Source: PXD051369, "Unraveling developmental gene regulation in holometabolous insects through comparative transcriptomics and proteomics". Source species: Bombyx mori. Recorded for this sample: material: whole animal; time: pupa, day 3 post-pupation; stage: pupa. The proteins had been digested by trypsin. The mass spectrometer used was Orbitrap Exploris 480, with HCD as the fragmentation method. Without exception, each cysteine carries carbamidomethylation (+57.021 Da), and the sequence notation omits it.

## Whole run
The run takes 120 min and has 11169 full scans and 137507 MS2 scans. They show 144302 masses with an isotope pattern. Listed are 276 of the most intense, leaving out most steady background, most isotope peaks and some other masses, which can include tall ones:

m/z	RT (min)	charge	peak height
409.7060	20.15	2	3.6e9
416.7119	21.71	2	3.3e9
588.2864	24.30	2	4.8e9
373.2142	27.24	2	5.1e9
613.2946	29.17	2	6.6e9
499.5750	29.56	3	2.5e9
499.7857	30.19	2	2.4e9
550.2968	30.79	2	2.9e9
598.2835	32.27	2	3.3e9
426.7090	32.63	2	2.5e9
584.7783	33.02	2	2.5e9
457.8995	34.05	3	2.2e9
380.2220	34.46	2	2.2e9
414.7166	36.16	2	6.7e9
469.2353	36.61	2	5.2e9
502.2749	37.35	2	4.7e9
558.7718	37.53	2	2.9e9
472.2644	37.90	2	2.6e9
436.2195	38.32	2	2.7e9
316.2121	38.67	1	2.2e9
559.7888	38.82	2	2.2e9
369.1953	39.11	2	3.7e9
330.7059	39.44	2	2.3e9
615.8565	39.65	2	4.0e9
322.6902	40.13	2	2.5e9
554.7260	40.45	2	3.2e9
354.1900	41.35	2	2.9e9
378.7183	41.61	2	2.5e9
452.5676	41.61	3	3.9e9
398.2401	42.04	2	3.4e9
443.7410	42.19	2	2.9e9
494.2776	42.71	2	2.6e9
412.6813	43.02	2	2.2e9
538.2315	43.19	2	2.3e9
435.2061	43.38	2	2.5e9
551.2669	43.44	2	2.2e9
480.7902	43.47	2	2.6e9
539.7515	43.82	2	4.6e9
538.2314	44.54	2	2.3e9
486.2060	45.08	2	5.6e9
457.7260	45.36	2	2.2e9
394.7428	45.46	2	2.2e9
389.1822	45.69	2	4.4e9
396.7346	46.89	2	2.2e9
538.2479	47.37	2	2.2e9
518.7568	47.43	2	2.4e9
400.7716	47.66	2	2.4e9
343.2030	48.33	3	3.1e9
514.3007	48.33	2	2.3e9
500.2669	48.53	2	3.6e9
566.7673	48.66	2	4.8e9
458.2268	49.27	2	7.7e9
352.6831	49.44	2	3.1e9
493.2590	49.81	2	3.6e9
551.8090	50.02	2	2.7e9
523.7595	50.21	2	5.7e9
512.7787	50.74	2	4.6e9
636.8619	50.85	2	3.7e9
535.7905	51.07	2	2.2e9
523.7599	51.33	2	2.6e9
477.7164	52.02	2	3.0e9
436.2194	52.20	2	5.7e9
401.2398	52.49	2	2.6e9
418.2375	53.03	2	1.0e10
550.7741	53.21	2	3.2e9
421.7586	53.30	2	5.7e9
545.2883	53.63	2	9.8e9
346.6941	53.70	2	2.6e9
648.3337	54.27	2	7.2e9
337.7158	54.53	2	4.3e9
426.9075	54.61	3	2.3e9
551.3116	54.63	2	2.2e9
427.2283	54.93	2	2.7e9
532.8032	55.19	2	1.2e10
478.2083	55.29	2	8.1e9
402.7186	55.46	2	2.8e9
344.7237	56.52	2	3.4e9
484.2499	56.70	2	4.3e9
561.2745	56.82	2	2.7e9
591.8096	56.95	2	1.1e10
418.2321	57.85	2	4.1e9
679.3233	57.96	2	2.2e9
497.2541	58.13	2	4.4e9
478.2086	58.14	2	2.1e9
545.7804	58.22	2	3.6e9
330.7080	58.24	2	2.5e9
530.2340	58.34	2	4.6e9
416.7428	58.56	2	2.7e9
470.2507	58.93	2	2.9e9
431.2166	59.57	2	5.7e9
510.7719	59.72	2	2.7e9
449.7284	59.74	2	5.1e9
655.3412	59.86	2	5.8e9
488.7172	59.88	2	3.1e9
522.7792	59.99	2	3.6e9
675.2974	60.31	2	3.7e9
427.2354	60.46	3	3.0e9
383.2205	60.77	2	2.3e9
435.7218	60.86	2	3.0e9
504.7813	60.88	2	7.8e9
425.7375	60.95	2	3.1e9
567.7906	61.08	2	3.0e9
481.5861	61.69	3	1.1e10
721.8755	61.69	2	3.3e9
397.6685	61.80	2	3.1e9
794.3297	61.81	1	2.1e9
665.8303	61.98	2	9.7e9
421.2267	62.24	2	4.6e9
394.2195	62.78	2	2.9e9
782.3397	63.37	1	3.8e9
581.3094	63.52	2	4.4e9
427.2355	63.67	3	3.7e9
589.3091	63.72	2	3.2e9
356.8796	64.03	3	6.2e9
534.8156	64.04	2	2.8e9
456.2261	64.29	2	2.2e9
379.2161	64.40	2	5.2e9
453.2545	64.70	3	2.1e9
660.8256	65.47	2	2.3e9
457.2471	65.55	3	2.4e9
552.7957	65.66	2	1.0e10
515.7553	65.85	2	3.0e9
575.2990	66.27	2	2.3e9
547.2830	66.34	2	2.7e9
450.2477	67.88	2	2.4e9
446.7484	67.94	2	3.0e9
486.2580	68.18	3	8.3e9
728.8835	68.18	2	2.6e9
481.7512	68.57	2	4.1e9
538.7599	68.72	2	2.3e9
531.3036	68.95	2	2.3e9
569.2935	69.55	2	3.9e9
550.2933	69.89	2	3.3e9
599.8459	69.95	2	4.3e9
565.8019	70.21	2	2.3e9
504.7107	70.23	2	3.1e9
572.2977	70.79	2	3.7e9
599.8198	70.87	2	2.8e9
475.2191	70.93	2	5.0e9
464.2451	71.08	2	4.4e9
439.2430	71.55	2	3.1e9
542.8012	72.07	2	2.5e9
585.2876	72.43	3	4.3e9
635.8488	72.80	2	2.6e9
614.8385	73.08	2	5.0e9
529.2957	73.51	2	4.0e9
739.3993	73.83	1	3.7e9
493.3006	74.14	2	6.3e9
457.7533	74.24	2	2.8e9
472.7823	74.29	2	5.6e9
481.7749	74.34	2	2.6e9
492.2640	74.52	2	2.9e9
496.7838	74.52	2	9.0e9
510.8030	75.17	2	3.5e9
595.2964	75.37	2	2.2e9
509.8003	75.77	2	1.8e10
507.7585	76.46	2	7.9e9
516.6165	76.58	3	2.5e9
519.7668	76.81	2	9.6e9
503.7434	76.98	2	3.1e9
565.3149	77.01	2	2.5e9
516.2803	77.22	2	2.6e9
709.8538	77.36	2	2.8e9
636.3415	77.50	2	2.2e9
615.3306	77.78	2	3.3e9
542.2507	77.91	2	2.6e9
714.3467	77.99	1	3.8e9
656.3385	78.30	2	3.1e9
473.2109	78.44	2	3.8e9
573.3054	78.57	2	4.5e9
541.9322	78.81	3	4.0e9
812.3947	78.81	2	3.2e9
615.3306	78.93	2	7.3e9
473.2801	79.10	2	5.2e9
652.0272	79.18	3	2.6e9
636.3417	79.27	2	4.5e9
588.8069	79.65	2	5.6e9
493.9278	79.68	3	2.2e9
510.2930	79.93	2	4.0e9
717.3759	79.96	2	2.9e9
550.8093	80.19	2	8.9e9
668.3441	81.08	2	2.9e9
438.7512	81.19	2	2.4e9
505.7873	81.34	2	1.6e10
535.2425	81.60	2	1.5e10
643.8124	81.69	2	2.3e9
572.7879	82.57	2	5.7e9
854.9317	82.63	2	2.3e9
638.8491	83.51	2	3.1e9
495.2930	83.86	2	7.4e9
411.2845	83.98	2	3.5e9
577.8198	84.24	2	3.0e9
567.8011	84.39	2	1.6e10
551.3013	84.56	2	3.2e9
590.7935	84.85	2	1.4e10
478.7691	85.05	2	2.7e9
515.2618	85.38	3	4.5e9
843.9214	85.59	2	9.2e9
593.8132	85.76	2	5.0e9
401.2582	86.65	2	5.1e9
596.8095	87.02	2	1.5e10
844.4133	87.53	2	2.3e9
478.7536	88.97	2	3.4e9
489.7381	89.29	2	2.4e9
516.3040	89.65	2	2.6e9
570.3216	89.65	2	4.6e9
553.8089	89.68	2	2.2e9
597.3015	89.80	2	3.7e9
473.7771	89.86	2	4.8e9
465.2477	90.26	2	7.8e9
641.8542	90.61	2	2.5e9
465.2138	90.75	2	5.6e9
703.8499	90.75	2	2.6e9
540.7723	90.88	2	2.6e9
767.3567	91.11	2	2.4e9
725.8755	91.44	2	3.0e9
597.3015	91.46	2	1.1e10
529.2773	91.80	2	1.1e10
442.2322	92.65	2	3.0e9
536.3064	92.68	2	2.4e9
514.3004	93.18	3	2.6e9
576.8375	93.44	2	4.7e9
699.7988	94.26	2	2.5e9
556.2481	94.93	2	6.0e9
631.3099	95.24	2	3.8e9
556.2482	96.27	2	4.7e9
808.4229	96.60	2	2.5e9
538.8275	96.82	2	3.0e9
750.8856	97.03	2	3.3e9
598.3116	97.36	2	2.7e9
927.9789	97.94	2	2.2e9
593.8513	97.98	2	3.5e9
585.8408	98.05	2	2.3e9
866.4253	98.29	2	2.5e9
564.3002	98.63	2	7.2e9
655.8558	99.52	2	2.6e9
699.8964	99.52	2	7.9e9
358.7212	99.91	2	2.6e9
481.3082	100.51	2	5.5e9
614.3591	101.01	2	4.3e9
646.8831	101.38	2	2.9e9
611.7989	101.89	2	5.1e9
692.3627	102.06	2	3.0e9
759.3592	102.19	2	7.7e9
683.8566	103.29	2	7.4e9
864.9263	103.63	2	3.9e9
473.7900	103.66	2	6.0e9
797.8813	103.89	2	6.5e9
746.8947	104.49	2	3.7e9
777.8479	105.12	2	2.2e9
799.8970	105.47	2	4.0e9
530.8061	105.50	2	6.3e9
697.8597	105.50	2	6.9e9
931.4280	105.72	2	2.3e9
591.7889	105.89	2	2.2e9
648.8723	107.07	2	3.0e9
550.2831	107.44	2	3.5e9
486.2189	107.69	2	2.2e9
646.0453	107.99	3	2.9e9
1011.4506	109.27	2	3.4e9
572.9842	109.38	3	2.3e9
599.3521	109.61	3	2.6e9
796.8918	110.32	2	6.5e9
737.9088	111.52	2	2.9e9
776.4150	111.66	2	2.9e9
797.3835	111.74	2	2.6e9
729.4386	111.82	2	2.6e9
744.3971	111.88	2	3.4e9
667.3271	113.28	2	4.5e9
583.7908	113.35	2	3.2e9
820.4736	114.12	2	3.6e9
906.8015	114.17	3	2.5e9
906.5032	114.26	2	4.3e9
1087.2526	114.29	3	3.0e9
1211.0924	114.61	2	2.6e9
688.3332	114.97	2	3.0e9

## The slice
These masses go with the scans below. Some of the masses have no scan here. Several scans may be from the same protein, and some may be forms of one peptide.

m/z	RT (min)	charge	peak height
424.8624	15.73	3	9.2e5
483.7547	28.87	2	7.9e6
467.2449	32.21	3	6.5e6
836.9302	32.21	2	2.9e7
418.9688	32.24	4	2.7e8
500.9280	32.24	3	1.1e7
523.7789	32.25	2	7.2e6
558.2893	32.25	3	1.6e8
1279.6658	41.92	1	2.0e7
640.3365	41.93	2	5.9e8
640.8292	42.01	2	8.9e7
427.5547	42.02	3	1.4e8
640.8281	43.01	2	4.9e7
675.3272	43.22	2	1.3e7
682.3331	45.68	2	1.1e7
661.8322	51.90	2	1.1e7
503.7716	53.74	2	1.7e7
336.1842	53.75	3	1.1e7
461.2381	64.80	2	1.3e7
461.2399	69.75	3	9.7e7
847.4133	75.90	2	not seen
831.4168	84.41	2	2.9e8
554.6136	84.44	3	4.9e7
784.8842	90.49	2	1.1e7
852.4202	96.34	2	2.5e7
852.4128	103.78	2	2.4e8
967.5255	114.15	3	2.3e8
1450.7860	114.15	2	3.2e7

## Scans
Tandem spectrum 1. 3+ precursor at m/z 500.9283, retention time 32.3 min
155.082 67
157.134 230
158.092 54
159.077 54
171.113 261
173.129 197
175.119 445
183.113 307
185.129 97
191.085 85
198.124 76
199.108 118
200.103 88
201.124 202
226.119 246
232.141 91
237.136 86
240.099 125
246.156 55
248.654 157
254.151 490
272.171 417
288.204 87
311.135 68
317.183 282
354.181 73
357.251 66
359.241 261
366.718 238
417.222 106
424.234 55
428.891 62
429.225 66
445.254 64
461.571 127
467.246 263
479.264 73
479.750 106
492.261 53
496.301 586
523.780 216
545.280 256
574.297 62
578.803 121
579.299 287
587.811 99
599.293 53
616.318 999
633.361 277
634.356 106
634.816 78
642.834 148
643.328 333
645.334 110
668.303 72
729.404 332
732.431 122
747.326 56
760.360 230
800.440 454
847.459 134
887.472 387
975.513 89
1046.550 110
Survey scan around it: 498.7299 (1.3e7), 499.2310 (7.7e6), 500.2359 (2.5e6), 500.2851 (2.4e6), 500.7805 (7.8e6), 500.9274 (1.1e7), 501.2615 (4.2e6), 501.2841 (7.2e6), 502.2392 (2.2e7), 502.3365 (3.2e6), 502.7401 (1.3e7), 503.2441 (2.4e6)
Marked peaks: y1 (175.119), y2 (288.204), y3 (359.241), y4 (496.301), y4 2+ (248.654), y5 (633.361), y5 2+ (317.183), y6 (732.431), y6 2+ (366.718), y7 (847.459), y7 2+ (424.234), y8 (975.513), y9 (1046.550), y9 2+ (523.780), y10 2+ (587.811), y12 3+ (467.246), b2 (199.108), y1-NH3 (158.092), y8-NH3 2+ (479.750), y10-H2O 2+ (578.803), y10-NH3 2+ (579.299), y11-H2O 2+ (642.834), y11-NH3 2+ (643.328), a2 (171.113), int(PQQ) (354.181), int(PQQAQD) (668.303)
Leading candidate: TPQQAQDVHHALR, probability 99%
Protein: Triosephosphate isomerase (Tpi, P82204)

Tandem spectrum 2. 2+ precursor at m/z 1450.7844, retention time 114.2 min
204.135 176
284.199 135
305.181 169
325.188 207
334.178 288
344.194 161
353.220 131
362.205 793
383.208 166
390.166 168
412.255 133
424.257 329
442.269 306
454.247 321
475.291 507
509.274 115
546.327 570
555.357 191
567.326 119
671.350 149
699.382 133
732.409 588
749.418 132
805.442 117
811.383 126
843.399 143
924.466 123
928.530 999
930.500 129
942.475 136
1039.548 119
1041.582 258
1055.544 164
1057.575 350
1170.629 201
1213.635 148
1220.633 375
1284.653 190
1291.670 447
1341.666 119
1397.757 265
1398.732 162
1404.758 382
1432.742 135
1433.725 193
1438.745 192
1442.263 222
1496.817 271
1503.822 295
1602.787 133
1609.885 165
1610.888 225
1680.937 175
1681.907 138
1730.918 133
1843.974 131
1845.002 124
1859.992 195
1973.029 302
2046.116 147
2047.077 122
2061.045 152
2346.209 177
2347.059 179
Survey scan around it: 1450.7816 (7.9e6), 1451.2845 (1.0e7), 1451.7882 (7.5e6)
Marked peaks: y2 (204.135), y3 (305.181), y4 (362.205), y5 (475.291), y6 (546.327), y7 (732.409), y9 (928.530), y10 (1057.575), y11 (1220.633), y12 (1291.670), y13 (1404.758), y14 (1503.822), y16 (1730.918), y17 (1859.992), y17 2+ (930.500), y21 (2346.209), b3 (284.199), b5 (442.269), b6 (555.357), b10 (1041.582), b11 (1170.629), b12 (1284.653), b13 (1397.757), b13 2+ (699.382), b14 (1496.817), b15 (1609.885), b15 2+ (805.442), b16 (1680.937), b17 (1843.974), b18 (1973.029), b22 2+ (1213.635), y4-H2O (344.194), y10-H2O (1039.548), b4-H2O (353.220), b5-H2O (424.257), prec-NH3 2+ (1442.263), int(PVW) (383.208), int(YEP) (390.166), int(PVWA) (454.247), int(PVWAI) (567.326), b15 iso1 (1610.888)
Leading candidate: ALVSAIGDKWENIVLAYEPVWAIGTGK, probability 99%
Protein: Triosephosphate isomerase (Tpi, P82204)

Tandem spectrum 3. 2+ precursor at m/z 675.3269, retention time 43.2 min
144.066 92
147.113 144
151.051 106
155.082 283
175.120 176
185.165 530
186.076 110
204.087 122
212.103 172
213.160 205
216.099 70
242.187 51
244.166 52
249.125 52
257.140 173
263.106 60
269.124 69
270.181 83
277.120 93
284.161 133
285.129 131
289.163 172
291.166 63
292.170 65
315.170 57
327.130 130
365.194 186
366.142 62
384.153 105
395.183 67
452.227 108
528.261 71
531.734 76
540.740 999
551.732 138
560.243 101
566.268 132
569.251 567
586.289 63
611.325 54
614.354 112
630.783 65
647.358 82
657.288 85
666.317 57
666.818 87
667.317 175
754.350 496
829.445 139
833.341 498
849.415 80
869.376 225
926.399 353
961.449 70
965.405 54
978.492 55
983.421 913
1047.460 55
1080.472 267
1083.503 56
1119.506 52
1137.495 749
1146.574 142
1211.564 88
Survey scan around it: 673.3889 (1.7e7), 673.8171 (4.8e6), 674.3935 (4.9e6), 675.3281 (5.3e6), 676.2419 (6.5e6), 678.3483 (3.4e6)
Marked peaks: y1 (175.120), y3 (289.163), y4 (452.227), y5 (566.268), y6 (667.317), y7 (754.350), y8 (869.376), y9 (926.399), y10 (983.421), y11 (1080.472), y11 2+ (540.740), y12 (1137.495), y12 2+ (569.251), b2 (213.160), b3 (270.181), y10-H2O (965.405), y11-H2O 2+ (531.734), y12-H2O 2+ (560.243), a2 (185.165), a3 (242.187), prec-H2O 2+ (666.317), prec-NH3 2+ (666.818), int(GP) (155.082), int(GPG) (212.103), int(TN) (216.099), int(GPGG) (269.124), int(PGGD) (327.130)
Leading candidate: VLGPGGDSTNYGGR, probability 99%
Protein: Gloverin (692527, A0A8R2M241)

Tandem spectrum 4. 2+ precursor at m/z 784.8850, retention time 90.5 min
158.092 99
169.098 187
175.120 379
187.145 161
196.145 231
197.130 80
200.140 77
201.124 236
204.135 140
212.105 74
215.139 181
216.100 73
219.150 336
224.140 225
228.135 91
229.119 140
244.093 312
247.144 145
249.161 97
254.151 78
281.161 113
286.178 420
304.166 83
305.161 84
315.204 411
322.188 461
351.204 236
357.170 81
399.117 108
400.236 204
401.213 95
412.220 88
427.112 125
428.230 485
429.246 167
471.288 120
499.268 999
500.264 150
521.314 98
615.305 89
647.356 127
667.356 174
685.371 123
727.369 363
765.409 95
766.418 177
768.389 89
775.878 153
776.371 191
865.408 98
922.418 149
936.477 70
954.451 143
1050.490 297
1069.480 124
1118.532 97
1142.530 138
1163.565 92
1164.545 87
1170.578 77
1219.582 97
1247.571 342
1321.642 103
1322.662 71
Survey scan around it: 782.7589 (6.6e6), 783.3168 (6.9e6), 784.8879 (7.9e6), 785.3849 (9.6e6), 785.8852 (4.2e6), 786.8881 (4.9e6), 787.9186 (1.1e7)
Marked peaks: y2 (204.135), y3 (351.204), y5 (521.314), y8 (865.408), y10 (1050.490), y11 (1163.565), y13 (1321.642), b2 (247.144), b3 (304.166), b7-H2O (685.371), a2 (219.150), prec-NH3 2+ (775.878)
Leading candidate: VFGTLGQNDDGLFGK isolated at M+1, probability 90%
Protein: Gloverin (692527, A0A8R2M241)

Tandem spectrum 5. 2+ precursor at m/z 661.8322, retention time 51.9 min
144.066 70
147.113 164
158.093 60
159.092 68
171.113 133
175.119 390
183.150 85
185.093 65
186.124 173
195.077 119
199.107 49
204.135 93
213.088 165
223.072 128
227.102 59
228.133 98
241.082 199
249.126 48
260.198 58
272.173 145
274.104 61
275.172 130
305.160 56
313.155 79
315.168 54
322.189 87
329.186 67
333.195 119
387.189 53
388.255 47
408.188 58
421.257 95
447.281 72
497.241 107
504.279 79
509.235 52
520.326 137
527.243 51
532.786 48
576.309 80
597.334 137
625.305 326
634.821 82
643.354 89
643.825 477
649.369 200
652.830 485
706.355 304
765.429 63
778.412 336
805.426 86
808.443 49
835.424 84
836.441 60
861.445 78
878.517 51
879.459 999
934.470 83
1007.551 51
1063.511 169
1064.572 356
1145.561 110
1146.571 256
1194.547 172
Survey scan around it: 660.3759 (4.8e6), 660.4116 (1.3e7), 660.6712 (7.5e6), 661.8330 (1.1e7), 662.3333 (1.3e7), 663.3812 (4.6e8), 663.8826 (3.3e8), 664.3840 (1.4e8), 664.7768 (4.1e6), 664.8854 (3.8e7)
Marked peaks: y1 (175.119), y2 (322.189), y3 (421.257), y4 (520.326), y5 (649.369), y6 (778.412), y7 (879.459), y8 (1007.551), y8 2+ (504.279), y9 (1064.572), y10 2+ (576.309), y1-NH3 (158.093), y2-NH3 (305.160), y7-H2O (861.445), b2-H2O (241.082), b5-H2O (527.243), a1 (144.066), prec-H2O 2+ (652.830), int(GK) (186.124)
Leading candidate: (+42.01)-ESGKTEEVVFR, probability 90%
Protein: Triosephosphate isomerase (Tpi, P82204)

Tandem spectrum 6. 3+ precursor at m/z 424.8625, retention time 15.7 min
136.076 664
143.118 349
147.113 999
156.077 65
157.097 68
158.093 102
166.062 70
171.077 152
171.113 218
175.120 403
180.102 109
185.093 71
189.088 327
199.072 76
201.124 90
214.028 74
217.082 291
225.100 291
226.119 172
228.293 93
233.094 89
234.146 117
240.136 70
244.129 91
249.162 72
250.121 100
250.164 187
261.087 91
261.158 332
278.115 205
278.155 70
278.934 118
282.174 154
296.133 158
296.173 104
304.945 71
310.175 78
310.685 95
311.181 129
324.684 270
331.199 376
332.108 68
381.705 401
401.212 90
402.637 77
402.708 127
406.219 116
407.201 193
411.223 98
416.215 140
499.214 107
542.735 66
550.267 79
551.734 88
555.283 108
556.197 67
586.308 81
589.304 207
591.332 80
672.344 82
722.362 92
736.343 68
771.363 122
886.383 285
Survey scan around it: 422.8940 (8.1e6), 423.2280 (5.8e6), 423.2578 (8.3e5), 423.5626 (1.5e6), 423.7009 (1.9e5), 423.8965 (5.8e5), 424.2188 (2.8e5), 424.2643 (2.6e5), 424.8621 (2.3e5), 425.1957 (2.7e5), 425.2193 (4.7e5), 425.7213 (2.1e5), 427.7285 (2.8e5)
Marked peaks: y1 (147.113), y2 (234.146), y3 (331.199), y5 (555.283), y7 (771.363), y8 (886.383), y10 2+ (551.734), b2 (171.113), y3-H2O 2+ (157.097), y4-NH3 2+ (226.119), y9-H2O 2+ (499.214), y10-H2O 2+ (542.735), b3-H2O (240.136), a2 (143.118), int(SED) (332.108)
Leading candidate: VASEDTDSHPSK, probability 99%
Protein: Thioredoxin family Trp26 (692914, Q2F5U9)

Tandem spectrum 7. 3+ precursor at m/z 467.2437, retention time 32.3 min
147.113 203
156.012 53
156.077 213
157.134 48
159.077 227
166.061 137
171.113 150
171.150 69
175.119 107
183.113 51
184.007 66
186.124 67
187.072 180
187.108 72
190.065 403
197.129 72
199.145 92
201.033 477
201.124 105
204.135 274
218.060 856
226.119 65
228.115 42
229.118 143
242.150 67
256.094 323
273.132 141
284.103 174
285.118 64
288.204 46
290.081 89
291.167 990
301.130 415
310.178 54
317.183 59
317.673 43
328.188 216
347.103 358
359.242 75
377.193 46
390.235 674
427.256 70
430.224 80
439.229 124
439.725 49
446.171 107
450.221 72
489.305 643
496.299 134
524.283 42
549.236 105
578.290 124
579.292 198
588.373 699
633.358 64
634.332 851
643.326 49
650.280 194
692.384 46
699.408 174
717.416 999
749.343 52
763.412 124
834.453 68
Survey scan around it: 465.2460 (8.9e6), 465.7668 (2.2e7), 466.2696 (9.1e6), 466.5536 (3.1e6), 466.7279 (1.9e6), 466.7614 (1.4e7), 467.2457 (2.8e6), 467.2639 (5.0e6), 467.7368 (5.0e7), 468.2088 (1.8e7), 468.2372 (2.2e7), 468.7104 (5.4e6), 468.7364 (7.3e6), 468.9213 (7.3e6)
Relative to scan 1, the neutral mass is about 101.05 Da lighter. The two peak together, so the shorter may have broken off the longer in the ion source. Recurring here: scan 1's y1, y2, y3, y4, y5 and y5 2+.
Marked peaks: y1 (175.119), y2 (288.204), y3 (359.242), y4 (496.299), y5 (633.358), y5 2+ (317.183), b2 (226.119), y10-NH3 2+ (579.292), y11-NH3 2+ (643.326)
Leading candidate: PQQAQDVHHALR, probability 55%
Protein: Triosephosphate isomerase (Tpi, P82204), if the peptide is right

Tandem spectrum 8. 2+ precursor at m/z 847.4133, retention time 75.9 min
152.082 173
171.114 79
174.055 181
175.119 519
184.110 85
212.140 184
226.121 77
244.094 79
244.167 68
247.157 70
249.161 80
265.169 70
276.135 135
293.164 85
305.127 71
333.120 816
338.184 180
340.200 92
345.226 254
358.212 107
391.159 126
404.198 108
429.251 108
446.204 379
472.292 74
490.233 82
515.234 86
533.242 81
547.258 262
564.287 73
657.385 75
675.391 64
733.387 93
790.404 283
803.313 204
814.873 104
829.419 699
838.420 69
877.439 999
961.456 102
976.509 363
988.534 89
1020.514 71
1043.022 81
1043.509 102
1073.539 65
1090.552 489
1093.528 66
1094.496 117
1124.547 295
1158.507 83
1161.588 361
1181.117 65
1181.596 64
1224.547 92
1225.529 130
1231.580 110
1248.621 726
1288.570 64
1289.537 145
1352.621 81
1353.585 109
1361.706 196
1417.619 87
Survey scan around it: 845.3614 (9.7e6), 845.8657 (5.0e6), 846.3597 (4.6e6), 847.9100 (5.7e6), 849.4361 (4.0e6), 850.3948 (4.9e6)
Marked peaks: y1 (175.119), y3 (345.226), y7 (733.387), y8 (790.404), y9 (877.439), y10 (976.509), y11 (1090.552), y12 (1161.588), y13 (1248.621), y14 (1361.706), b2 (333.120), b3 (446.204), b4 (533.242), a2 (305.127), int(AV) (171.114), int(W(+31.99)LSA) (490.233)
Leading candidate: NW(+31.99)LSANVSGSVSDAVR, probability 90%
Protein: Triosephosphate isomerase (Tpi, P82204)

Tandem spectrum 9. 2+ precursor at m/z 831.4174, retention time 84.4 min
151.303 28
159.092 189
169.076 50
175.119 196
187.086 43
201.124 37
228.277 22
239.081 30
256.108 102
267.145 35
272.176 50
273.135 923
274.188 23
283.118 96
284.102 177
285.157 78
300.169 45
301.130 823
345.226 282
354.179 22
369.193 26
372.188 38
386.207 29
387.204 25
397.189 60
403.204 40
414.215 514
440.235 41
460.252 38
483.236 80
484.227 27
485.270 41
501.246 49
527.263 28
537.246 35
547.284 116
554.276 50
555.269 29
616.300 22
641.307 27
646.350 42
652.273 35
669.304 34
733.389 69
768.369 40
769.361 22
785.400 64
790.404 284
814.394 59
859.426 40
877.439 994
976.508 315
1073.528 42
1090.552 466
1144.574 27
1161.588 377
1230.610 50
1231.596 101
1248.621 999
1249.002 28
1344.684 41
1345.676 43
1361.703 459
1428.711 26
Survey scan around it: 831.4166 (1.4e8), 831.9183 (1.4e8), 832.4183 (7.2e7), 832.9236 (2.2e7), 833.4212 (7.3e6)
Against scan 8, the neutral mass is about 31.99 Da lighter. Shared peaks include that scan's y7, y8, y9, y10, y11, y12, y13 and y14. Moved by the same mass: scan 8's b2 to 301.130, b3 to 414.215, b4 to 501.246.
Marked peaks: y1 (175.119), y2 (274.188), y3 (345.226), y4 (460.252), y5 (547.284), y6 (646.350), y7 (733.389), y8 (790.404), y9 (877.439), y10 (976.508), y11 (1090.552), y12 (1161.588), y13 (1248.621), y14 (1361.703), b2 (301.130), b3 (414.215), b4 (501.246), b7 (785.400), y9-H2O (859.426), y11-NH3 (1073.528), y13-H2O (1230.610), y13-NH3 (1231.596), y13-NH3 2+ (616.300), y14-NH3 (1344.684), b2-H2O (283.118), b2-NH3 (284.102), b3-NH3 (397.189), b4-H2O (483.236), b5-H2O (554.276), b6-NH3 (669.304), b7-NH3 (768.369), a2 (273.135), int(LS) (201.124), int(WL-CO) (272.176), int(ANV) (285.157), int(WL) (300.169), int(WLS-H2O) (369.193), int(SANV) (372.188), int(LSAN) (386.207), int(WLS) (387.204), imm W (159.092), y14-NH3 iso1 (1345.676)
Leading candidate: NWLSANVSGSVSDAVR, probability 99%
Protein: Triosephosphate isomerase (Tpi, P82204)

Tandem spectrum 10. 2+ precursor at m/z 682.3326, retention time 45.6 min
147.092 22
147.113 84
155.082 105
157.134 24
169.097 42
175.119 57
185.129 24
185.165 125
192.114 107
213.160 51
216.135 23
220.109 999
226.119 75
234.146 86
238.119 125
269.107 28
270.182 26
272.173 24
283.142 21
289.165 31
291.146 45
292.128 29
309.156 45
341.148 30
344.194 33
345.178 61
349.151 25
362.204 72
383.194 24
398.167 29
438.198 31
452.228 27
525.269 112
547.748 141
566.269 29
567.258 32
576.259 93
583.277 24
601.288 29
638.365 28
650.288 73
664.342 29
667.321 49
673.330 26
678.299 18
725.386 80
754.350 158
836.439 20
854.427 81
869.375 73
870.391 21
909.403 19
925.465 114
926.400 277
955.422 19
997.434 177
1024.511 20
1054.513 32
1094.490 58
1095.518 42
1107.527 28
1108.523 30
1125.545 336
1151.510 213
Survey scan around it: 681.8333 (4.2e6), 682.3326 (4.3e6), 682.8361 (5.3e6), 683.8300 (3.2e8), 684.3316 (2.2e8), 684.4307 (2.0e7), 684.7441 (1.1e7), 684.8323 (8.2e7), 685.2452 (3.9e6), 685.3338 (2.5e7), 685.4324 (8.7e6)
Marked peaks: y1 (175.119), y3 (289.165), y4 (452.228), y5 (566.269), y6 (667.321), y7 (754.350), y8 (869.375), y9 (926.400), y10 (997.434), y11 (1094.490), y11 2+ (547.748), y12 (1151.510), y12 2+ (576.259), b2 (213.160), b3 (270.182), y6-NH3 (650.288), y12-H2O 2+ (567.258), a2 (185.165), prec-H2O 2+ (673.330), int(GPA) (226.119), int(GPAG) (283.142), int(PAGD) (341.148)
Leading candidate: VLGPAGDSTNYGGR, probability 99%
Protein: a variant or close relative of Gloverin (692527, A0A8R2M241)

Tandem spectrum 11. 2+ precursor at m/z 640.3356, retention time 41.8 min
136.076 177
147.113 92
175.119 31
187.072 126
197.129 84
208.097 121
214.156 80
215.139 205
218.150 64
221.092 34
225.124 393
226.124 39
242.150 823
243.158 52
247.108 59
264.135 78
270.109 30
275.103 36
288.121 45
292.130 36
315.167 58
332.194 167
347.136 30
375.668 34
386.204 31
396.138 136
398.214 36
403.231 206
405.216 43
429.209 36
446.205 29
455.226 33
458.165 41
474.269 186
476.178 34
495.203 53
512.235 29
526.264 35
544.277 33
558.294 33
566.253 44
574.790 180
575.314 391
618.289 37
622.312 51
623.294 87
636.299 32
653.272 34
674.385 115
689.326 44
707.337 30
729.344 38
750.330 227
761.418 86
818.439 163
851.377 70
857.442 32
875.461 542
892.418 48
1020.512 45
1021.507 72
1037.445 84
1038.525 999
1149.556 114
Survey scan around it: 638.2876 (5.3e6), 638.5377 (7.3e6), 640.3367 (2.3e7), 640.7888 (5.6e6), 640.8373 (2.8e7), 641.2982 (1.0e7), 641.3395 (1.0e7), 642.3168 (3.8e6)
Marked peaks: y1 (147.113), y2 (218.150), y3 (332.194), y4 (403.231), y5 (474.269), y6 (575.314), y7 (674.385), y8 (761.418), y9 (818.439), y10 (875.461), y11 (1038.525), b2 (242.150), b3 (405.216), y3-NH3 (315.167), y4-NH3 (386.204), y6-NH3 (558.294), y11-H2O (1020.512), y11-NH3 (1021.507), y12-NH3 (1149.556), y12-H2O 2+ (574.790), b2-NH3 (225.124), a2 (214.156), int(YG) (221.092), int(QY-CO) (264.135), int(QY) (292.130), imm Y (136.076)
Leading candidate: IQYGGSVTAANAK, probability 99%
Protein: Triosephosphate isomerase (Tpi, P82204)

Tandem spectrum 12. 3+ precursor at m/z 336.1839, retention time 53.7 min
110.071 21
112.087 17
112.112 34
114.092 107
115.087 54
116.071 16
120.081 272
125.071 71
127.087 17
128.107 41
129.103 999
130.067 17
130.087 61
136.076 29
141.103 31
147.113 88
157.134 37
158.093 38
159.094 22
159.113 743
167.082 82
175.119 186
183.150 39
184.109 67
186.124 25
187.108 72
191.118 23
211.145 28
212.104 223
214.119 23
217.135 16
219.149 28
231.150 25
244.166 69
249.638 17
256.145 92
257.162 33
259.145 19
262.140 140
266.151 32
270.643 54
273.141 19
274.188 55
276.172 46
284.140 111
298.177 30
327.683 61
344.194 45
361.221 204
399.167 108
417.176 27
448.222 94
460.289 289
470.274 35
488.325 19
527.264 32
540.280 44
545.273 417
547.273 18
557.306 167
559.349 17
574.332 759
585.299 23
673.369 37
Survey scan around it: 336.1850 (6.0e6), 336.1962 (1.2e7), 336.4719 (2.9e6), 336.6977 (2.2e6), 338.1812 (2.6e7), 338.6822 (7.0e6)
Marked peaks: y1 (147.113), y2 (262.140), y3 (448.222), y4 (545.273), y4 2+ (273.141), y5 (673.369), b2 (187.108), y1-H2O (129.103), y1-NH3 (130.087), y4-H2O (527.264), a2 (159.113), int(PWD) (399.167), imm F (120.081), imm W (159.094)
Leading candidate: SVFKPWDK, probability 99%
Protein: Thioredoxin family Trp26 (692914, Q2F5U9)

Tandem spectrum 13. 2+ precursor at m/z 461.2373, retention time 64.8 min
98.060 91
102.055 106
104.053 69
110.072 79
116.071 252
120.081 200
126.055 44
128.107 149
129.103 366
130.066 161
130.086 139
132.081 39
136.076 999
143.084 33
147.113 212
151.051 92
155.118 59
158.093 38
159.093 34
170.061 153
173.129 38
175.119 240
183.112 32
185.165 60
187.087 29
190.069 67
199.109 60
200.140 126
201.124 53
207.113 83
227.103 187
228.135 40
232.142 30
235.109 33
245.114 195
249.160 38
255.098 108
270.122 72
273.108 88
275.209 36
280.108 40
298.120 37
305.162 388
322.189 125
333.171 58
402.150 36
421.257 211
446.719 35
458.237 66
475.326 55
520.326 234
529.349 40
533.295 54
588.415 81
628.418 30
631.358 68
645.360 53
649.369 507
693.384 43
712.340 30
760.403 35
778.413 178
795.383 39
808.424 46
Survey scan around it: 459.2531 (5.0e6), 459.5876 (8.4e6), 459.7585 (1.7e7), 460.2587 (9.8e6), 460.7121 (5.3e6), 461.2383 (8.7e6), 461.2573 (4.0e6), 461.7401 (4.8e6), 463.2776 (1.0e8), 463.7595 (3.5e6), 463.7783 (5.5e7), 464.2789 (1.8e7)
Against scan 5, this peptide measures about 401.19 Da lighter. The peaks in common include that scan's y1, y2, y3, y4, y5 and y6.
Marked peaks: y1 (175.119), y2 (322.189), y3 (421.257), y4 (520.326), y5 (649.369), y6 (778.413), b2 (273.108), b3 (402.150), y1-NH3 (158.093), y2-NH3 (305.162), y5-H2O (631.358), y6-H2O (760.403), b2-H2O (255.098), a1 (116.071), a2 (245.114), imm E (102.055), imm F (120.081)
Leading candidate: (+42.01)-TEEVVFR, probability 85%
Protein: Triosephosphate isomerase (Tpi, P82204)

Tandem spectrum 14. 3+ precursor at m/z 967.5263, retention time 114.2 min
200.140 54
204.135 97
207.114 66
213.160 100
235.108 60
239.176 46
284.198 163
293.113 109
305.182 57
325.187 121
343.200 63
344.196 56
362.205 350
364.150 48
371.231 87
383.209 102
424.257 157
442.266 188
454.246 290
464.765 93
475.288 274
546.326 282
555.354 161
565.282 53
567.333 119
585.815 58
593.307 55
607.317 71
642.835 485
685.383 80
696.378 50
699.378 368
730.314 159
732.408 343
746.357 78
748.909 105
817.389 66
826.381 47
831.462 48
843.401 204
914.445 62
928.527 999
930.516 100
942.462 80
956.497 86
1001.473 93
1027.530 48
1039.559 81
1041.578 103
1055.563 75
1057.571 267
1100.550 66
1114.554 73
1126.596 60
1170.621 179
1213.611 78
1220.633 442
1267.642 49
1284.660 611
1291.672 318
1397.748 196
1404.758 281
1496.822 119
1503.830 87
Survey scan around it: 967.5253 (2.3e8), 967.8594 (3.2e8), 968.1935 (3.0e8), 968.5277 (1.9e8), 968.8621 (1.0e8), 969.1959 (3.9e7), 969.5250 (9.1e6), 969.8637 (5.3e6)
The same neutral mass as scan 2, in a different charge state and at about the same time. The peaks in common include that scan's y6, y7, y9, y10, y11, y12, y13 and y14.
Marked peaks: y2 (204.135), y3 (305.182), y4 (362.205), y5 (475.288), y6 (546.326), y7 (732.408), y9 (928.527), y9 2+ (464.765), y10 (1057.571), y11 (1220.633), y12 (1291.672), y13 (1404.758), y14 (1503.830), b3 (284.198), b4 (371.231), b5 (442.266), b6 (555.354), b10 (1041.578), b11 (1170.621), b11 2+ (585.815), b12 (1284.660), b12 2+ (642.835), b13 (1397.748), b13 2+ (699.378), b14 (1496.822), b14 2+ (748.909), y4-H2O (344.196), y10-H2O (1039.559), b5-H2O (424.257), b12-NH3 (1267.642), int(AY-CO) (207.114), int(LV) (213.160), int(AY) (235.108), int(YE) (293.113), int(AIGT) (343.200), int(AYE) (364.150), int(PVW) (383.209), int(PVWA) (454.246), int(PVWAI) (567.333)
Leading candidate: ALVSAIGDKWENIVLAYEPVWAIGTGK, probability 99%
Protein: Triosephosphate isomerase (Tpi, P82204)

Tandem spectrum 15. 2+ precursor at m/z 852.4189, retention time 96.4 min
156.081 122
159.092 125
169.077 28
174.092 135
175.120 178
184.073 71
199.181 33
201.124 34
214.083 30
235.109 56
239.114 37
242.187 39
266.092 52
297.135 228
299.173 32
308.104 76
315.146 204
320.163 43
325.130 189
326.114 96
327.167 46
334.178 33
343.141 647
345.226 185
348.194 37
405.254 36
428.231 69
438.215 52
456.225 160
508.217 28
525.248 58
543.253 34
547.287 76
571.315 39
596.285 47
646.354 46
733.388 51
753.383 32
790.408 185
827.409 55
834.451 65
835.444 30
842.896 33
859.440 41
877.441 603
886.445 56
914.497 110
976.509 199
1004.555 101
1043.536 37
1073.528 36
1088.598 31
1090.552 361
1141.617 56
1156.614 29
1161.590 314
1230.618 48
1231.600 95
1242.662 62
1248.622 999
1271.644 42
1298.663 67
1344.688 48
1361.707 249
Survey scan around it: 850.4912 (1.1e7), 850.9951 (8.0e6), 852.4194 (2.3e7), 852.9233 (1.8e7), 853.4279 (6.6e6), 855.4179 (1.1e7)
Relative to scan 9, this peptide measures about 42.00 Da heavier. Recurring here: that scan's y7, y8, y9, y10, y11, y12, y13 and y14. Shifted by that mass: that scan's b2 to 343.141, b3 to 456.225, b4 to 543.253, b7 to 827.409.
Marked peaks: y1 (175.120), y3 (345.226), y5 (547.287), y6 (646.354), y7 (733.388), y8 (790.408), y9 (877.441), y10 (976.509), y11 (1090.552), y12 (1161.590), y13 (1248.622), y14 (1361.707), b2 (343.141), b3 (456.225), b4 (543.253), b7 (827.409), y11-NH3 (1073.528), y13-H2O (1230.618), y13-NH3 (1231.600), y14-NH3 (1344.688), b2-H2O (325.130), b2-NH3 (326.114), b3-H2O (438.215), b4-H2O (525.248), b5-H2O (596.285), a2 (315.146), a3 (428.231), int(LS) (201.124), imm W (159.092)
Leading candidate: (+42.01)-NWLSANVSGSVSDAVR, probability 80%
Protein: Triosephosphate isomerase (Tpi, P82204), if the peptide is right

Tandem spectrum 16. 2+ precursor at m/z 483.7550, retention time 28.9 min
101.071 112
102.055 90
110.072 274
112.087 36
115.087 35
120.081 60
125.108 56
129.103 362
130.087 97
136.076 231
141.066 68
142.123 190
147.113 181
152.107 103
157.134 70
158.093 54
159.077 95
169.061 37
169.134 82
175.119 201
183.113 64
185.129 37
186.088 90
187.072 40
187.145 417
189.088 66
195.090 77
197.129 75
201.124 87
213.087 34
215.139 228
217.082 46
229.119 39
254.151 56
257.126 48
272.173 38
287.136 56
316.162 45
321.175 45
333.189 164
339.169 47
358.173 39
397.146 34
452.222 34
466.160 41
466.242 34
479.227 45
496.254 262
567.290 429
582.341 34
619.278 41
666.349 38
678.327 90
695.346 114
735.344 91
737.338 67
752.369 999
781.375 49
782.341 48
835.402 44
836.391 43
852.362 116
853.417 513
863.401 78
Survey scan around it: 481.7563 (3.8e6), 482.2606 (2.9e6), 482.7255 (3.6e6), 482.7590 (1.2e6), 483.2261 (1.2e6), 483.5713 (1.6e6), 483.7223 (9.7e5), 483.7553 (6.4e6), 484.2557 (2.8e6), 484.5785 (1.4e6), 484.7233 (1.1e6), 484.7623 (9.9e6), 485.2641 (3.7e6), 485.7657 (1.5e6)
Marked peaks: y1 (175.119), y3 (333.189), y4 (496.254), y5 (567.290), y6 (695.346), y7 (752.369), y8 (853.417), b2 (215.139), y1-NH3 (158.093), y3-NH3 (316.162), y4-NH3 (479.227), y6-NH3 (678.327), y6-H2O 2+ (339.169), y7-NH3 (735.344), y8-H2O (835.402), y8-NH3 (836.391), b2-H2O (197.129), b3-H2O (254.151), a2 (187.145), int(TG-H2O) (141.066), int(TG) (159.077), int(GQ) (186.088), int(GQA) (257.126), int(TGQ) (287.136), int(TGQA) (358.173), imm Q (101.071), imm R-NH3 (112.087), imm Y (136.076)
Leading candidate: LTGQAYGTR, probability 99%
Protein: Gloverin (692527, A0A8R2M241)

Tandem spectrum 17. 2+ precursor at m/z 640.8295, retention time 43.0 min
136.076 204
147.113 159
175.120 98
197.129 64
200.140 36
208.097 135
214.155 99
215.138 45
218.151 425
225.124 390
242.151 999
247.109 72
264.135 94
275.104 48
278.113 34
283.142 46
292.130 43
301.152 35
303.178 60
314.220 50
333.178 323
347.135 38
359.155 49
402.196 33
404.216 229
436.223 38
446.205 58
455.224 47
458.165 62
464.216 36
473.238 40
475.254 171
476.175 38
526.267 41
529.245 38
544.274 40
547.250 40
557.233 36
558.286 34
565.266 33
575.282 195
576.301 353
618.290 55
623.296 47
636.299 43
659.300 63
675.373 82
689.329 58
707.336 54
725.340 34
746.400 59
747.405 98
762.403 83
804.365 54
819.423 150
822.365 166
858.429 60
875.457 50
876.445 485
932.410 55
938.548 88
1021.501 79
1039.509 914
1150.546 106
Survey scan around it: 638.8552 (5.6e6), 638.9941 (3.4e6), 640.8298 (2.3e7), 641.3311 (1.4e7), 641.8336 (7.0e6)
Relative to scan 11, the neutral mass is about 0.99 Da heavier. Shared peaks include that scan's b2, y1 and y2. Shifted by that mass: scan 11's y3 to 333.178, y4 to 404.216, y5 to 475.254, y6 to 576.301, y7 to 675.373.
Marked peaks: y1 (147.113), y2 (218.151), y3 (333.178), y4 (404.216), y5 (475.254), y6 (576.301), y7 (675.373), y8 (762.403), y9 (819.423), y10 (876.445), y11 (1039.509), b2 (242.151), y2-H2O (200.140), y6-H2O (558.286), y10-H2O (858.429), y11-H2O (1021.501), y12-NH3 (1150.546), y12-H2O 2+ (575.282), b2-NH3 (225.124), a2 (214.155), int(QY-CO) (264.135), int(YGG) (278.113), int(QY) (292.130), int(GGSV) (301.152), int(TAAN(+0.98)) (359.155), imm Y (136.076)
Leading candidate: IQYGGSVTAAN(+0.98)AK, probability 99%
Protein: Triosephosphate isomerase (Tpi, P82204)

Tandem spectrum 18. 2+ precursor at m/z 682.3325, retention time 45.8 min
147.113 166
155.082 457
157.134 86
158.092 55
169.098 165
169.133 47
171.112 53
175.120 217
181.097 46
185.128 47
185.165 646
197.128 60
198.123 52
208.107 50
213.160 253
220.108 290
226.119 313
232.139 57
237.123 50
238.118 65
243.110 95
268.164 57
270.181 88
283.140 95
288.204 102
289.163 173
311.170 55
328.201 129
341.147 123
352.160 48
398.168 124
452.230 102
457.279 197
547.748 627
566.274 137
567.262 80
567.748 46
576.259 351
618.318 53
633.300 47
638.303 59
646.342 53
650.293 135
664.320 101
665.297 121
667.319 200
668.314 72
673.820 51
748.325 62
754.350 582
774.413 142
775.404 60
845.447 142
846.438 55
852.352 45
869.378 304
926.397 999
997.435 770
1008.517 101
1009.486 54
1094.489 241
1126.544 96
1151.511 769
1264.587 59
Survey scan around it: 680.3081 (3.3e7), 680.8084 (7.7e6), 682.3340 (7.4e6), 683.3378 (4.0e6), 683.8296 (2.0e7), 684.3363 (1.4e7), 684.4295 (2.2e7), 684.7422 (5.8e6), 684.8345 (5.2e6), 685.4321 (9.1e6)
The same precursor as scan 10 and at about the same time. Shared peaks include scan 10's y7, y8, y9, y10, y11, y11 2+, y12 and y12 2+.
Marked peaks: y1 (175.120), y2 (232.139), y3 (289.163), y4 (452.230), y5 (566.274), y6 (667.319), y7 (754.350), y8 (869.378), y9 (926.397), y10 (997.435), y11 (1094.489), y11 2+ (547.748), y12 (1151.511), y12 2+ (576.259), y13 (1264.587), b2 (213.160), b3 (270.181), y1-NH3 (158.092), y6-NH3 (650.293), y8-NH3 (852.352), y12-NH3 2+ (567.748), a2 (185.165), prec-NH3 2+ (673.820), int(GP) (155.082), int(PA) (169.098), int(LG) (171.112), int(GPA) (226.119), int(LGP) (268.164), int(GPAG) (283.140), int(PAGD) (341.147)
Leading candidate: VLGPAGDSTNYGGR, probability 99%
Protein: a variant or close relative of Gloverin (692527, A0A8R2M241)

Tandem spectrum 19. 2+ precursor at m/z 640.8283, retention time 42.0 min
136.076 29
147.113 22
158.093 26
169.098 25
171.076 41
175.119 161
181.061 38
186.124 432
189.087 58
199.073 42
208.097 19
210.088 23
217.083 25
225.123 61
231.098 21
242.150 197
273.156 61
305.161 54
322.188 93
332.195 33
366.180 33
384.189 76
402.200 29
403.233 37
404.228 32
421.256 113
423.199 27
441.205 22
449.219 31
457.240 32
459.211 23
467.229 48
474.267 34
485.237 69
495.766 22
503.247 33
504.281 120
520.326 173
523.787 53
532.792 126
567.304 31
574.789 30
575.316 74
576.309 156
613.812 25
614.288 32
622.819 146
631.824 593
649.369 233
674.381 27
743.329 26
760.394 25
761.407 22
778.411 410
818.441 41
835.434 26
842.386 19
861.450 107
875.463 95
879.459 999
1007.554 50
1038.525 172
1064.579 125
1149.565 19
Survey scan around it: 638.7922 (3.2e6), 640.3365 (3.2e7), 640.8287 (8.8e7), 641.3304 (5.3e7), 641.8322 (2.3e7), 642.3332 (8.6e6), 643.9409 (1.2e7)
Compared with scan 5, the neutral mass is about 42.01 Da lighter. Shared peaks include scan 5's y4, y5, y6, y7, y8, y8 2+, y9 and y10 2+.
Marked peaks: y1 (175.119), y2 (322.188), y3 (421.256), y4 (520.326), y5 (649.369), y6 (778.411), y7 (879.459), y8 (1007.554), y8 2+ (504.281), y9 (1064.579), y9 2+ (532.792), y10 2+ (576.309), b2 (217.083), b4 (402.200), b5 (503.247), y1-NH3 (158.093), y2-NH3 (305.161), y3-NH3 (404.228), y6-H2O (760.394), y7-H2O (861.450), y8-NH3 2+ (495.766), y9-H2O 2+ (523.787), y10-H2O 2+ (567.304), b2-H2O (199.073), b4-H2O (384.189), b5-H2O (485.237), b7-H2O (743.329), b8-H2O (842.386), a2 (189.087), prec-H2O 2+ (631.824), int(GK) (186.124), int(TE) (231.098), int(SGK) (273.156), int(TEEV) (459.211)
Leading candidate: ESGKTEEVVFR, probability 99%
Protein: Triosephosphate isomerase (Tpi, P82204)
Another precursor seems to contribute: IQYGGSVTAANAK (2+, m/z 640.34): y1 (147.113), b2 (242.150), y3 (332.195), y4 (403.233), y5 (474.267), y6 (575.316), y7 (674.381), y9 (818.441), y10 (875.463), y11 (1038.525)

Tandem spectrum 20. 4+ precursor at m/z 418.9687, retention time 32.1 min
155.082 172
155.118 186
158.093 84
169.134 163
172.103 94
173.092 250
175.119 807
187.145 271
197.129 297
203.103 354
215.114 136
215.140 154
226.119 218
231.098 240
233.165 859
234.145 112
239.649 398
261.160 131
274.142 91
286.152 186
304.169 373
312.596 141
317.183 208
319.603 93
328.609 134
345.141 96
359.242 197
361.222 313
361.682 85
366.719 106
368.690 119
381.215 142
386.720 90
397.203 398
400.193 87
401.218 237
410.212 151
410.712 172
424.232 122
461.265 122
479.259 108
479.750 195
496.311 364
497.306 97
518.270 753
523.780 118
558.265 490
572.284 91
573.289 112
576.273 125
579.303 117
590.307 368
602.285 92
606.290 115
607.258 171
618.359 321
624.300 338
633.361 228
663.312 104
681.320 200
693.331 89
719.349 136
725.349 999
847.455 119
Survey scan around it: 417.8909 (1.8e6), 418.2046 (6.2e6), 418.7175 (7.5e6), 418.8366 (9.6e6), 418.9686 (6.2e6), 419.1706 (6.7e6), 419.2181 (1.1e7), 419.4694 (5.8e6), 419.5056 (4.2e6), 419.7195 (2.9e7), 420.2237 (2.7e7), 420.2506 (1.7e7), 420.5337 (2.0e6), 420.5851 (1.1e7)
Compared with scan 1, this peptide measures about 172.08 Da heavier. The two peak together, so the shorter may have broken off the longer in the ion source. The peaks in common include that scan's y1, y3, y5, y5 2+, y6 2+, y7, y7 2+ and y9 2+.
Marked peaks: y1 (175.119), y3 (359.242), y5 (633.361), y5 2+ (317.183), y6 2+ (366.719), y7 (847.455), y7 2+ (424.232), y9 2+ (523.780), b2 (173.092), b3 (274.142), b13 2+ (693.331), y1-NH3 (158.093), y8-H2O 2+ (479.259), y8-NH3 2+ (479.750), b2-H2O (155.082), b7-NH3 (681.320)
Leading candidate: TATPQQAQDVHHALR, probability 99%
Protein: Triosephosphate isomerase (Tpi, P82204)

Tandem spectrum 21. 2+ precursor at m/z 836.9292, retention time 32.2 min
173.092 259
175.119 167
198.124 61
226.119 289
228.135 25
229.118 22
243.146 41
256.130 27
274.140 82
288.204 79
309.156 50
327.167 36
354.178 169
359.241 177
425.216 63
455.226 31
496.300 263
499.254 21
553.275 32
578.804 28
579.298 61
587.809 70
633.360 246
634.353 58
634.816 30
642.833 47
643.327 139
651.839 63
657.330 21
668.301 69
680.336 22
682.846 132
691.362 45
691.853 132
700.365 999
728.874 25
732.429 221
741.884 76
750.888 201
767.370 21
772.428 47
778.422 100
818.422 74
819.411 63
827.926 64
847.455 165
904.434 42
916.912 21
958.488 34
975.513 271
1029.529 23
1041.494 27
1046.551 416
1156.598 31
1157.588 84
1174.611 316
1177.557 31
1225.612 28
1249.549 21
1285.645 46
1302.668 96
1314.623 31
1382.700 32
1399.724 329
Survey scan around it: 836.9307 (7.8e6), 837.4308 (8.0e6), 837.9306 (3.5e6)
Same neutral mass as scan 20, at another charge and at about the same time. Shared peaks include scan 20's b2, b3, y1, y3, y5 and y7.
Marked peaks: y1 (175.119), y2 (288.204), y3 (359.241), y4 (496.300), y5 (633.360), y6 (732.429), y7 (847.455), y8 (975.513), y9 (1046.551), y10 (1174.611), y10 2+ (587.809), y11 (1302.668), y11 2+ (651.839), y12 (1399.724), y12 2+ (700.365), y13 2+ (750.888), b2 (173.092), b3 (274.140), b5 (499.254), b11 (1177.557), b12 (1314.623), y8-NH3 (958.488), y9-NH3 (1029.529), y10-H2O (1156.598), y10-NH3 (1157.588), y10-H2O 2+ (578.804), y10-NH3 2+ (579.298), y11-NH3 (1285.645), y11-H2O 2+ (642.833), y11-NH3 2+ (643.327), y12-NH3 (1382.700), y12-H2O 2+ (691.362), y12-NH3 2+ (691.853), y13-H2O 2+ (741.884), b3-H2O (256.130), b7-H2O (680.336), prec-H2O 2+ (827.926), int(PQ-CO) (198.124), int(PQ) (226.119), int(TPQ-H2O) (309.156), int(TPQ) (327.167), int(PQQ) (354.178), int(PQQA) (425.216), int(TPQQ) (455.226), int(PQQAQ) (553.275), int(PQQAQD) (668.301)
Leading candidate: TATPQQAQDVHHALR, probability 99%
Protein: Triosephosphate isomerase (Tpi, P82204)

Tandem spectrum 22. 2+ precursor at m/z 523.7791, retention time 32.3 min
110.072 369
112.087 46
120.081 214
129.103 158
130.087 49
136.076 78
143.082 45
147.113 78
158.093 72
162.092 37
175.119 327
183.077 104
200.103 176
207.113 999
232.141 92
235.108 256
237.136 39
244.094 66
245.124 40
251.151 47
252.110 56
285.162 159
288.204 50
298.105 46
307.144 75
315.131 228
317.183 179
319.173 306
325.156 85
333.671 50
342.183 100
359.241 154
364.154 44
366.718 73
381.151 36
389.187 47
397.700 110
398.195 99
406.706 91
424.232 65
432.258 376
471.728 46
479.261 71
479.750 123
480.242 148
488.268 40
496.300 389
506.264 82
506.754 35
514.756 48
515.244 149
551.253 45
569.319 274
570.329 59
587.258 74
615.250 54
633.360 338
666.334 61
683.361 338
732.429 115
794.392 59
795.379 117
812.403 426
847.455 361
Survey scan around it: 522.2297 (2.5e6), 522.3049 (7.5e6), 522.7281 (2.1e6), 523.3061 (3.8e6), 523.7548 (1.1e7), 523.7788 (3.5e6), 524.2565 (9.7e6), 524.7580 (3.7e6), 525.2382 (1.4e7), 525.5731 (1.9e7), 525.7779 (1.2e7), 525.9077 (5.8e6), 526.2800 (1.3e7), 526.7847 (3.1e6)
Relative to scan 1, this peptide measures about 454.22 Da lighter. The two peak together, so the shorter may have broken off the longer in the ion source. Shared peaks include scan 1's y3, y4, y5, y5 2+, y6, y6 2+, y7 and y7 2+.
Marked peaks: y1 (175.119), y2 (288.204), y3 (359.241), y4 (496.300), y5 (633.360), y5 2+ (317.183), y6 (732.429), y6 2+ (366.718), y7 (847.455), y7 2+ (424.232), b2 (200.103), b3 (315.131), y1-NH3 (158.093), y8-H2O 2+ (479.261), y8-NH3 2+ (479.750), b2-NH3 (183.077), b3-NH3 (298.105), imm H (110.072), imm R-NH3 (112.087)
Leading candidate: AQDVHHALR, probability 99%
Protein: Triosephosphate isomerase (Tpi, P82204)

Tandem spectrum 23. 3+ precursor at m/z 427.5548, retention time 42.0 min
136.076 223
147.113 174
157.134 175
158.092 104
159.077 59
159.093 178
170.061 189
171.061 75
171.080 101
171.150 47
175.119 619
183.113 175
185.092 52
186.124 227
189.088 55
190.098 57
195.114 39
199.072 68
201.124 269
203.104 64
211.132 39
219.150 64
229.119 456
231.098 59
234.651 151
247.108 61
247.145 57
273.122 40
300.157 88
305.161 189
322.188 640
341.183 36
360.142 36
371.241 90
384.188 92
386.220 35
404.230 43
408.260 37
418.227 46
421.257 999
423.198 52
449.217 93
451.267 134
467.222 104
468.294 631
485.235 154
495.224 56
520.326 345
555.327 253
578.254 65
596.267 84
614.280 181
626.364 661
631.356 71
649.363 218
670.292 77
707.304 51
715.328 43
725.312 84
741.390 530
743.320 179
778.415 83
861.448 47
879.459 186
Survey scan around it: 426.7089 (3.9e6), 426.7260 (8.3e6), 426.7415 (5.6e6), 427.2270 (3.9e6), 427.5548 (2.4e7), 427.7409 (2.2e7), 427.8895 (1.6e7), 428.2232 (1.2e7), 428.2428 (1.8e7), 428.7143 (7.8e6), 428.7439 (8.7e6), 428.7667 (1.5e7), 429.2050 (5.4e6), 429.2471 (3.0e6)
Same neutral mass as scan 19, in a different charge state and at about the same time. Recurring here: that scan's y1, y2, y3, y4, y5, y6 and y7.
Marked peaks: y1 (175.119), y2 (322.188), y3 (421.257), y3 2+ (211.132), y4 (520.326), y5 (649.363), y6 (778.415), y7 (879.459), y1-NH3 (158.092), y2-NH3 (305.161), y3-NH3 (404.230), y5-H2O (631.356), y7-H2O (861.448), b2-H2O (199.072), b4-H2O (384.188), b5-H2O (485.235), b6-H2O (614.280), b7-H2O (743.320), a2 (189.088), int(GK) (186.124), int(EV-CO) (201.124), int(TE-CO) (203.104), int(VF-CO) (219.150), int(EV) (229.119), int(TE) (231.098), int(VF) (247.145), int(TEE) (360.142)
Leading candidate: ESGKTEEVVFR, probability 99%
Protein: Triosephosphate isomerase (Tpi, P82204)

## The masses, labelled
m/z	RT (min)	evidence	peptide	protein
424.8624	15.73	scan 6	VASEDTDSHPSK	Thioredoxin family Trp26 (Q2F5U9)
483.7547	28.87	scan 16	LTGQAYGTR	Gloverin (A0A8R2M241)
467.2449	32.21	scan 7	PQQAQDVHHALR (uncertain)	Tpi, if the peptide is right
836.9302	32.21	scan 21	TATPQQAQDVHHALR	Tpi
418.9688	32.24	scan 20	TATPQQAQDVHHALR	Tpi
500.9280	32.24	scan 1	TPQQAQDVHHALR	Tpi
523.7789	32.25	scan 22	AQDVHHALR	Tpi
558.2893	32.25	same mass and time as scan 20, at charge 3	TATPQQAQDVHHALR	Tpi
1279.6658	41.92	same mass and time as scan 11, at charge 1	IQYGGSVTAANAK	Tpi
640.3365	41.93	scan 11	IQYGGSVTAANAK	Tpi
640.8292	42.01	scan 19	ESGKTEEVVFR	Tpi
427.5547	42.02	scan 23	ESGKTEEVVFR	Tpi
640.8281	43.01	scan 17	IQYGGSVTAAN(+0.98)AK	Tpi
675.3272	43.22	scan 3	VLGPGGDSTNYGGR	Gloverin (A0A8R2M241)
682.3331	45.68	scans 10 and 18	VLGPAGDSTNYGGR	a variant or close relative of Gloverin (A0A8R2M241)
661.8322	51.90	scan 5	(+42.01)-ESGKTEEVVFR	Tpi
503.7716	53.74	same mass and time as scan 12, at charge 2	SVFKPWDK	Thioredoxin family Trp26 (Q2F5U9)
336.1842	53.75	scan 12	SVFKPWDK	Thioredoxin family Trp26 (Q2F5U9)
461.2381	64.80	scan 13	(+42.01)-TEEVVFR	Tpi
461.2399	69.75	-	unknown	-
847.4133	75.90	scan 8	NW(+31.99)LSANVSGSVSDAVR	Tpi
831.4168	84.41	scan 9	NWLSANVSGSVSDAVR	Tpi
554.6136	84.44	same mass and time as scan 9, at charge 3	NWLSANVSGSVSDAVR	Tpi
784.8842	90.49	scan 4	VFGTLGQNDDGLFGK isolated at M+1	Gloverin (A0A8R2M241)
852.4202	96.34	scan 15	(+42.01)-NWLSANVSGSVSDAVR (uncertain)	Tpi, if the peptide is right
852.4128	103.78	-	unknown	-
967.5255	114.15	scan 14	ALVSAIGDKWENIVLAYEPVWAIGTGK	Tpi
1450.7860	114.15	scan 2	ALVSAIGDKWENIVLAYEPVWAIGTGK	Tpi

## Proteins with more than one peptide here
- Scans 1, 2, 5, 8, 9, 11, 13, 14, 17, 19, 20, 21, 22 and 23: 8 peptides of Triosephosphate isomerase (Tpi, P82204). These scans cover residues 134-144 and 148-218 of its 248 residues. Scans 7 and 15 may belong here too.
- Scans 3, 4, 10, 16 and 18: 4 peptides of Gloverin (692527, A0A8R2M241) or of its close relatives.
- Scans 6 and 12: 2 peptides of Thioredoxin family Trp26 (692914, Q2F5U9). These scans cover residues 46-53 and 86-97 of its 204 residues.